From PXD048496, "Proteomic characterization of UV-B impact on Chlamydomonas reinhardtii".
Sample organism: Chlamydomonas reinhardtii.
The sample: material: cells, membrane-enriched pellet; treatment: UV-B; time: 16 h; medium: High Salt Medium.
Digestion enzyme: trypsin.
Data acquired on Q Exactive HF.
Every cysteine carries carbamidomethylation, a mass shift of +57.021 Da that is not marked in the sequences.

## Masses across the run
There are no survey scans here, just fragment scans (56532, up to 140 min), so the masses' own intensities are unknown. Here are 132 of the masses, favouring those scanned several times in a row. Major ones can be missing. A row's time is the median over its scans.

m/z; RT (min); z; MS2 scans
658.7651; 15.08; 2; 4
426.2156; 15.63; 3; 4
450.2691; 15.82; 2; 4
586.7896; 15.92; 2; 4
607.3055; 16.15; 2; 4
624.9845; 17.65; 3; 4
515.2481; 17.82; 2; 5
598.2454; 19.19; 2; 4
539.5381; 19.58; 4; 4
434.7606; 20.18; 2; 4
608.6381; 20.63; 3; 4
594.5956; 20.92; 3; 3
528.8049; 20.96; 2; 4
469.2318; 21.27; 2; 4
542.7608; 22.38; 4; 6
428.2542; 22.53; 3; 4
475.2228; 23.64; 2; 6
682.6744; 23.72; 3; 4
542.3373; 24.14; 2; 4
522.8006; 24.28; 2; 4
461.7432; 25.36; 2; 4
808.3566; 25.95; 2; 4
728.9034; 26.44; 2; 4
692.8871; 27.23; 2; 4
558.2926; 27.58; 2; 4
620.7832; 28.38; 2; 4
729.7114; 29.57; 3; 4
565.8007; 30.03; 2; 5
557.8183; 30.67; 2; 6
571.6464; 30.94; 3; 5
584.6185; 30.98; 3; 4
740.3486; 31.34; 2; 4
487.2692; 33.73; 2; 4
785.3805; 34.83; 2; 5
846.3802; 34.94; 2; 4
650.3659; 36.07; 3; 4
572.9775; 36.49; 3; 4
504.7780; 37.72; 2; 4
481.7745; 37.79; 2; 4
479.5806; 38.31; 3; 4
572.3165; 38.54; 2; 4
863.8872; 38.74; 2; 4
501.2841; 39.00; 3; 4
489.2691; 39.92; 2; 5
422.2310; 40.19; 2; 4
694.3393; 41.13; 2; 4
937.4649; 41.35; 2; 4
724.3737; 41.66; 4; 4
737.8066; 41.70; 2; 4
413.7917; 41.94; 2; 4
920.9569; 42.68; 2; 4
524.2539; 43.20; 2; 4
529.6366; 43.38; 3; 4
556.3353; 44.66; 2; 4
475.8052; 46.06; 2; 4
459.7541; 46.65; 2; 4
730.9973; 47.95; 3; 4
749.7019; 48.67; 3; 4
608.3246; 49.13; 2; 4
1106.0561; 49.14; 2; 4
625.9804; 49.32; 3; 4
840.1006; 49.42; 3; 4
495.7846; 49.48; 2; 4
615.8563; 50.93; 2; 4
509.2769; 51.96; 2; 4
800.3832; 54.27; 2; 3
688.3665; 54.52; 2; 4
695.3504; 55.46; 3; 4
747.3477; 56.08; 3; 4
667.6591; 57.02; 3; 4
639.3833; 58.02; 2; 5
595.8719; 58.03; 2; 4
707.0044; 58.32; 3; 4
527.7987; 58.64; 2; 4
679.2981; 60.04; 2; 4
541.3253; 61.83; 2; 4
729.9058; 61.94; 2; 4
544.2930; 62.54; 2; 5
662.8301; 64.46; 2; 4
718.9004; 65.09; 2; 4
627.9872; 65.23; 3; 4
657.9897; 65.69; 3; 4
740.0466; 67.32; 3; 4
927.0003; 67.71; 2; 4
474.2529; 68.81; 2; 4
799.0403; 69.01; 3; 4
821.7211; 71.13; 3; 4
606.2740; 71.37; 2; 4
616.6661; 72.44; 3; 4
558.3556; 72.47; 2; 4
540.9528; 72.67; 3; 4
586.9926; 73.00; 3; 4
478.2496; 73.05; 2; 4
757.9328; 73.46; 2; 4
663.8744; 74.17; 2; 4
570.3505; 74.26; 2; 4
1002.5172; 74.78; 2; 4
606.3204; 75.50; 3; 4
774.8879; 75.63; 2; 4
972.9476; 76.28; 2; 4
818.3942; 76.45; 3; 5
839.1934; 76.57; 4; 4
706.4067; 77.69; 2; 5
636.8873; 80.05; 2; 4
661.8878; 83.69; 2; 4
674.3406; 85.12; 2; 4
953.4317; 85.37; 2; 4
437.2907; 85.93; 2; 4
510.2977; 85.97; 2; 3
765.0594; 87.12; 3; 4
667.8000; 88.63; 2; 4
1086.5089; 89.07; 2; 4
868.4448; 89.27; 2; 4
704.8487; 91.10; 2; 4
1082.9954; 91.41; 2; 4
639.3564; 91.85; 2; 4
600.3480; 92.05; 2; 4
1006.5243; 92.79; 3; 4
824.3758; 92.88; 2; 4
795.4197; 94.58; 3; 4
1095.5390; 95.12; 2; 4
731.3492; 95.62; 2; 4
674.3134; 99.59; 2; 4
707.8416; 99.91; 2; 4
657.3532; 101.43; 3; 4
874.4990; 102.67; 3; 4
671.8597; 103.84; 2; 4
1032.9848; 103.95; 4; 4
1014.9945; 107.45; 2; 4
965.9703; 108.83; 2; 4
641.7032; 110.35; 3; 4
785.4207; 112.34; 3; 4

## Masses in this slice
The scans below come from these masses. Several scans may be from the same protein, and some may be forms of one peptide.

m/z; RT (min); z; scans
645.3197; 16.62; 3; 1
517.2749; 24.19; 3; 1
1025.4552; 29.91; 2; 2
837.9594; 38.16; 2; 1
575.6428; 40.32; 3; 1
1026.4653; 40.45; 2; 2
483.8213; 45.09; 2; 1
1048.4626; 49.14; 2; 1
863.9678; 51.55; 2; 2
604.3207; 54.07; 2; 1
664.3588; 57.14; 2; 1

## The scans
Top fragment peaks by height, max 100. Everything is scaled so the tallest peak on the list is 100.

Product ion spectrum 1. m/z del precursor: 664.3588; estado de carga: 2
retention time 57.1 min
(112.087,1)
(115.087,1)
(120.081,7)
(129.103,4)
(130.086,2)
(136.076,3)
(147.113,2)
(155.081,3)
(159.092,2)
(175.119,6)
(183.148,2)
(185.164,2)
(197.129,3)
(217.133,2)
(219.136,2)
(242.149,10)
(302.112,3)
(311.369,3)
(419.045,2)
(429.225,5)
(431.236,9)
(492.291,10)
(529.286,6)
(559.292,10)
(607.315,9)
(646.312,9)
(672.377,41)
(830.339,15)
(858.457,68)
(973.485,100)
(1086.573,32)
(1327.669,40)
Rank 1: AAVIDWLQAQGR
Confidence in the match: confident
Next best: n/a
From: leucine--tRNA ligase (CHLRE_13g578451v5, A0A2K3D070)
Peak annotations: [(112.087, "Imm-R-NH3"), (115.087, "a2"), (159.092, "Imm-W"), (175.119, "y1"), (242.149, "b3"), (302.112, "DW internal"), (431.236, "y4"), (559.292, "y5"), (672.377, "y6"), (858.457, "y7"), (973.485, "y8"), (1086.573, "y9")]

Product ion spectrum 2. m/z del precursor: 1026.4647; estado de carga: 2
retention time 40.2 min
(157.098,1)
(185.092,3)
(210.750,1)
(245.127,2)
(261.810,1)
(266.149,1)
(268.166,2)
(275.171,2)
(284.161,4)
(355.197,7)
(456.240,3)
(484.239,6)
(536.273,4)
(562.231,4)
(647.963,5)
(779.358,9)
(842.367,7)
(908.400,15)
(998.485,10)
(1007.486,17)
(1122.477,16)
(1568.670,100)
Rank 1: SPVAEPFAMDVESQSSDGAK
Confidence in the match: fairly confident
Next best: n/a
From: GPR1/FUN34/yaaH family protein (CHLRE_17g700750v5, A8IQG4)
Peak annotations: [(157.098, "a2"), (185.092, "b2"), (245.127, "PF internal"), (266.149, "b3-H2O"), (268.166, "PVA internal"), (275.171, "y3"), (284.161, "b3"), (355.197, "b4"), (484.239, "b5"), (562.231, "PFAMD internal"), (779.358, "y8"), (908.400, "y9"), (1122.477, "y11"), (1568.670, "y15")]

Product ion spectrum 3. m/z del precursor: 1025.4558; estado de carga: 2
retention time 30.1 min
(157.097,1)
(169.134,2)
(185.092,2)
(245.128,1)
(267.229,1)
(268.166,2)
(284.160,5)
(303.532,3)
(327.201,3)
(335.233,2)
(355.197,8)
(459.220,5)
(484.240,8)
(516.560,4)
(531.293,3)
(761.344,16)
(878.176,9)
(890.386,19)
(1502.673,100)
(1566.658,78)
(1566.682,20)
Rank 1: SPVAEPFAM(+15.99)DVESQSSD(-18.01)GAK
Confidence in the match: doubtful
Next best: SPVAEPFAM(+15.99)DVESQSS(-18.01)DGAK (doubtful)
From: GPR1/FUN34/yaaH family protein (CHLRE_17g700750v5, A8IQG4), if the peptide is right
Peak annotations (best match): [(157.097, "a2"), (185.092, "b2"), (268.166, "PVA internal"), (284.160, "b3"), (327.201, "a4"), (355.197, "b4"), (459.220, "y5"), (484.240, "b5"), (761.344, "y8"), (890.386, "y9"), (1502.673, "y15-CH4SO"), (1566.682, "y15")]

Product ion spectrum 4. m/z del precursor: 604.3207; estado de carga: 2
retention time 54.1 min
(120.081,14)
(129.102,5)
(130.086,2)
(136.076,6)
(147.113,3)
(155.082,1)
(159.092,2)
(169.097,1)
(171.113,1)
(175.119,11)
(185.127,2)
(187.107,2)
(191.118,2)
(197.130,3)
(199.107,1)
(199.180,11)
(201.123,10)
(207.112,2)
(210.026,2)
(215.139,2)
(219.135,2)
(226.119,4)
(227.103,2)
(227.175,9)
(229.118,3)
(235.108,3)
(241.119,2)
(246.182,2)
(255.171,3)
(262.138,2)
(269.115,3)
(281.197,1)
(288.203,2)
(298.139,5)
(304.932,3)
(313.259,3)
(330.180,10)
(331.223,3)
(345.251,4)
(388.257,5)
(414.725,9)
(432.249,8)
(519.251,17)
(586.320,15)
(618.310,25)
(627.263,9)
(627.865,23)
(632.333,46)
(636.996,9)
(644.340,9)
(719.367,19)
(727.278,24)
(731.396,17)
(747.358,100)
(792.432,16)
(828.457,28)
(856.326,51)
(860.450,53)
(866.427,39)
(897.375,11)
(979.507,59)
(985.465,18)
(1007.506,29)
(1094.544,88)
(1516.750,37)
Rank 1: ISFIDLAGSER
Confidence in the match: confident
Next best: n/a
From: Kinesin-like protein (CHLRE_09g386700v5, A0A2K3DCE9)
Peak annotations: [(120.081, "Imm-F"), (175.119, "y1"), (185.127, "LA internal"), (201.123, "b2"), (207.112, "SF-CO internal"), (229.118, "ID internal"), (235.108, "SF internal"), (330.180, "b3-H2O"), (519.251, "y5"), (632.333, "y6"), (747.358, "y7"), (860.450, "y8"), (1007.506, "y9"), (1094.544, "y10")]

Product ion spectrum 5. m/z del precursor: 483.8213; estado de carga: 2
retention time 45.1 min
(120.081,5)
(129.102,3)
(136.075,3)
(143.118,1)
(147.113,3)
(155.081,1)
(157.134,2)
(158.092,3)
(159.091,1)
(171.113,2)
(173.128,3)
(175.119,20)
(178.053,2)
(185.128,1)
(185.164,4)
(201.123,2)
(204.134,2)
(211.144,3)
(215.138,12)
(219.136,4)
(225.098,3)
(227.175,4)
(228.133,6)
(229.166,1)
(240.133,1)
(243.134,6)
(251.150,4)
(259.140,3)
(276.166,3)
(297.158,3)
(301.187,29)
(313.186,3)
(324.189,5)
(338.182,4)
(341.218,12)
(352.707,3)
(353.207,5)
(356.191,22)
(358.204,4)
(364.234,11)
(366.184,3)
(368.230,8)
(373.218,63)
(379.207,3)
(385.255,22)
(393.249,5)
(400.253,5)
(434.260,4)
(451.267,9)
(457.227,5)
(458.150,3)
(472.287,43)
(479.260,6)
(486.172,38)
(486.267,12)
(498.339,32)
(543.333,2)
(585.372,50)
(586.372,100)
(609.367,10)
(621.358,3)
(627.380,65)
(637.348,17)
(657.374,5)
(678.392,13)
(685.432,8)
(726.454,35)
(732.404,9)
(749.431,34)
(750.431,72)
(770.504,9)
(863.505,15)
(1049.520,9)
Rank 1: ILNLIVPGK
Confidence in the match: fairly confident
Next best: n/a
From: leucine--tRNA ligase (CHLRE_13g578451v5, A0A2K3D070)
Peak annotations: [(129.102, "y1-H2O"), (147.113, "y1"), (204.134, "y2"), (227.175, "b2"), (301.187, "y3"), (324.189, "b3-NH3"), (341.218, "b3"), (400.253, "y4")]

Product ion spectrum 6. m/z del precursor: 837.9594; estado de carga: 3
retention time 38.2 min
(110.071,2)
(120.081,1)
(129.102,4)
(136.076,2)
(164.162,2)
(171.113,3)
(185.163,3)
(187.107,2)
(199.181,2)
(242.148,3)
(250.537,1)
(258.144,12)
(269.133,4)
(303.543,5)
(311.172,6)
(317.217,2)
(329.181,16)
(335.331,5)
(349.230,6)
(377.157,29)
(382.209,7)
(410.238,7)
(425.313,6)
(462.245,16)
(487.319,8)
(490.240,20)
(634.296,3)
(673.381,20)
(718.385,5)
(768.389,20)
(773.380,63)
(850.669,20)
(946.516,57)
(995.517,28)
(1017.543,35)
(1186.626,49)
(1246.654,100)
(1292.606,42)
Rank 1: no peptide assigned

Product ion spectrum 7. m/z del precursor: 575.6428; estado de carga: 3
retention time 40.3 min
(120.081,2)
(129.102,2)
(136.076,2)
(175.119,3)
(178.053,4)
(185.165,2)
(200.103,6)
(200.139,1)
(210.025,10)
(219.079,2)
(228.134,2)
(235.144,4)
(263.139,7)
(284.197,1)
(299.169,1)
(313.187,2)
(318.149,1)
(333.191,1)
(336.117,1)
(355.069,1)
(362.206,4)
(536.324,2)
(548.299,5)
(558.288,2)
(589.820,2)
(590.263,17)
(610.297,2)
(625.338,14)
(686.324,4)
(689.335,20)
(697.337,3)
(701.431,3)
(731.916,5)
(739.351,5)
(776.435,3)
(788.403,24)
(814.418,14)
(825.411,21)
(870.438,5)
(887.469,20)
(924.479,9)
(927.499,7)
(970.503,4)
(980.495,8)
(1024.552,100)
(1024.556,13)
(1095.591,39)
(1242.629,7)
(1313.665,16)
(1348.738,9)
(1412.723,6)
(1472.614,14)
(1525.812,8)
Rank 1: AQLVAM(+15.99)APIKD(-18.01)EWVR
Confidence in the match: leaning
Next best: AQLVAM(+15.99)APIKDE(-18.01)WVR (doubtful)
From: GPR1/FUN34/yaaH family protein (CHLRE_17g700750v5, A8IQG4)
Peak annotations (best match): [(175.119, "y1"), (200.103, "b2"), (284.197, "LVA internal"), (313.187, "b3"), (318.149, "VAM(+15.99) internal"), (548.299, "y9 2+"), (686.324, "y5"), (814.418, "y6"), (927.499, "y7"), (1024.556, "y8"), (1095.591, "y9"), (1242.629, "y10"), (1313.665, "y11"), (1348.738, "y12-CH4SO"), (1412.723, "y12"), (1525.812, "y13")]

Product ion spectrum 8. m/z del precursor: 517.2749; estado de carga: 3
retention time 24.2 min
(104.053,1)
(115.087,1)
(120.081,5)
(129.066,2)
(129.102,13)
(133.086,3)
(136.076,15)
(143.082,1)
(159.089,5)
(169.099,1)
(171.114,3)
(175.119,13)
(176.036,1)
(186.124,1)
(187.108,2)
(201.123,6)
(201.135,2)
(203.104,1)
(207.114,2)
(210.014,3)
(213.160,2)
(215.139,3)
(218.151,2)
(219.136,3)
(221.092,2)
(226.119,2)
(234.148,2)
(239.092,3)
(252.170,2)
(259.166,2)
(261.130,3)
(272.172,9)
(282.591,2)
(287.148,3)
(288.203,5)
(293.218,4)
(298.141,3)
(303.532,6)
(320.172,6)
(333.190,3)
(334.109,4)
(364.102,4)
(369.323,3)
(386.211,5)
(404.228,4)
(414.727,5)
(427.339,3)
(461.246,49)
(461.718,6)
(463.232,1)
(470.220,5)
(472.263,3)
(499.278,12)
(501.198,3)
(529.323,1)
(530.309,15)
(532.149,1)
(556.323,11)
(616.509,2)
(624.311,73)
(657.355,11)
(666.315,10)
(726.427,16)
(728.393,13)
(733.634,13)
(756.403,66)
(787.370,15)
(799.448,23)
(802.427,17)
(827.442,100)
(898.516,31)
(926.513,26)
Rank 1: YRPLPEAVYGAASR
Confidence in the match: confident
Next best: n/a
From: tRNA-dihydrouridine(47) synthase [NAD(P)(+)] (CHLRE_10g423400v5, A0A2K3D9C3)
Peak annotations: [(115.087, "AA-CO internal"), (129.066, "GA internal"), (136.076, "Imm-Y"), (143.082, "AA internal"), (171.114, "AV internal"), (175.119, "y1"), (221.092, "YG internal"), (298.141, "PEA internal"), (320.172, "b2"), (333.190, "y3"), (386.211, "y4-H2O"), (404.228, "y4"), (461.246, "y5"), (530.309, "b4"), (624.311, "y6"), (756.403, "b6"), (799.448, "a7"), (827.442, "b7"), (898.516, "a8"), (926.513, "b8")]

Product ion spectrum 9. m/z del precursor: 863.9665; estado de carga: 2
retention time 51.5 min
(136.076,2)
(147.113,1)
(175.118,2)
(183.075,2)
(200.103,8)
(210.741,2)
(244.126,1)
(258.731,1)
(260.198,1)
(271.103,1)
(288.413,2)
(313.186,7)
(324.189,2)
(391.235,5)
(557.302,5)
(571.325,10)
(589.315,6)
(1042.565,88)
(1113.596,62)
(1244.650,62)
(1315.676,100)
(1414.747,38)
Rank 1: AQLVAMAPIKDEWVR
Confidence in the match: confident
Next best: n/a
From: GPR1/FUN34/yaaH family protein (CHLRE_17g700750v5, A8IQG4)
Peak annotations: [(175.118, "y1"), (183.075, "b2-NH3"), (200.103, "b2"), (244.126, "KD internal"), (313.186, "b3"), (557.302, "y9 2+"), (589.315, "y4"), (1042.565, "y8"), (1113.596, "y9"), (1244.650, "y10"), (1315.676, "y11"), (1414.747, "y12")]

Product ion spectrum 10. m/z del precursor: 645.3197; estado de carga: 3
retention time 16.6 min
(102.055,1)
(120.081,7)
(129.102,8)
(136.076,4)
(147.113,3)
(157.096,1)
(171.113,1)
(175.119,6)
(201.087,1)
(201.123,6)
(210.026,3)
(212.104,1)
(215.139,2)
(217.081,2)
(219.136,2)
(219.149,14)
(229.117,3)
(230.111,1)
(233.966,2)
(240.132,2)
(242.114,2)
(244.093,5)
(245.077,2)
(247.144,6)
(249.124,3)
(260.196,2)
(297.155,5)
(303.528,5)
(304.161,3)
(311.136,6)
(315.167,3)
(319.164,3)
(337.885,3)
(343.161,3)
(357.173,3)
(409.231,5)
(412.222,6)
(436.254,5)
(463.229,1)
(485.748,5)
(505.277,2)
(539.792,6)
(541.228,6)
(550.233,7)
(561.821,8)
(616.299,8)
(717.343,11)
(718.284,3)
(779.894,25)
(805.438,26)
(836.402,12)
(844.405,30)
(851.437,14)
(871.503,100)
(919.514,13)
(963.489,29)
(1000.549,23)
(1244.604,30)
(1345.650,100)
Rank 1: VFEGGVTDEEPTKEQLR
Confidence in the match: fairly confident
Next best: n/a
From: leucine--tRNA ligase (CHLRE_13g578451v5, A0A2K3D070)
Peak annotations: [(102.055, "Imm-E"), (120.081, "Imm-F"), (129.102, "GV-CO internal"), (157.096, "GV internal"), (175.119, "y1"), (201.123, "VT internal"), (217.081, "TD internal"), (219.149, "a2"), (244.093, "EGG internal"), (245.077, "DE internal"), (247.144, "b2"), (315.167, "GGVT internal"), (343.161, "EGGV internal"), (436.254, "y7 2+"), (779.894, "y14 2+"), (844.405, "y15 2+"), (871.503, "y7"), (1000.549, "y8"), (1244.604, "y10"), (1345.650, "y11")]

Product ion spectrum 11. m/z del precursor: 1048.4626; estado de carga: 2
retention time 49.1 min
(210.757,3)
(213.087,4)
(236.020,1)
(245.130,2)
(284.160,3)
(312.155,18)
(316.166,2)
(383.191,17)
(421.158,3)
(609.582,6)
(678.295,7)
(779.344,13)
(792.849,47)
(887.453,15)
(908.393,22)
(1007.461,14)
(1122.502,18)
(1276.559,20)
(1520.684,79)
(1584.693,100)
Rank 1: (+27.99)-SPVAEPFAM(+15.99)DVESQSSDGAK
Confidence in the match: doubtful
Next best: n/a
From: GPR1/FUN34/yaaH family protein (CHLRE_17g700750v5, A8IQG4), if the peptide is right
Peak annotations: [(213.087, "b2"), (245.130, "PF internal"), (284.160, "a3"), (312.155, "b3"), (316.166, "PFA internal"), (383.191, "b4"), (779.344, "y8"), (792.849, "y15 2+"), (908.393, "y9"), (1007.461, "y10"), (1276.559, "y13-CH4SO"), (1520.684, "y15-CH4SO"), (1584.693, "y15")]

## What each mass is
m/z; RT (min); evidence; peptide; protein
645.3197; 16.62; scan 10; VFEGGVTDEEPTKEQLR; leucine--tRNA ligase (A0A2K3D070)
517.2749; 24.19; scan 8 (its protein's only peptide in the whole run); YRPLPEAVYGAASR; tRNA-dihydrouridine(47) synthase [NAD(P)(+)] (A0A2K3D9C3) (rests on one peptide)
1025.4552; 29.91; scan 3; SPVAEPFAM(+15.99)DVESQSSD(-18.01)GAK (only a guess); GPR1/FUN34/yaaH family protein (A8IQG4), if the peptide is right
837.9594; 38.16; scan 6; unknown; -
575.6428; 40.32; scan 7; AQLVAM(+15.99)APIKD(-18.01)EWVR (site uncertain); GPR1/FUN34/yaaH family protein (A8IQG4)
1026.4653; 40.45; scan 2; SPVAEPFAMDVESQSSDGAK; GPR1/FUN34/yaaH family protein (A8IQG4)
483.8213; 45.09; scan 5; ILNLIVPGK; leucine--tRNA ligase (A0A2K3D070)
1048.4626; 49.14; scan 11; (+27.99)-SPVAEPFAM(+15.99)DVESQSSDGAK (only a guess); GPR1/FUN34/yaaH family protein (A8IQG4), if the peptide is right
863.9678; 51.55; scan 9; AQLVAMAPIKDEWVR; GPR1/FUN34/yaaH family protein (A8IQG4)
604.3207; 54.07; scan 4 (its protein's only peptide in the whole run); ISFIDLAGSER; Kinesin-like protein (A0A2K3DCE9) (rests on one peptide)
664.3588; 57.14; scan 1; AAVIDWLQAQGR; leucine--tRNA ligase (A0A2K3D070)

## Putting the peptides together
- Scans 1, 5 and 10: 3 peptides of leucine--tRNA ligase (CHLRE_13g578451v5, A0A2K3D070). These scans cover residues 491-502, 792-808 and 952-960 of its 960 residues.
- Scans 2, 7 and 9: 2 peptides of GPR1/FUN34/yaaH family protein (CHLRE_17g700750v5, A8IQG4). These scans cover residues 2-21 and 24-38 of its 223 residues. Scans 3 and 11 may belong here too.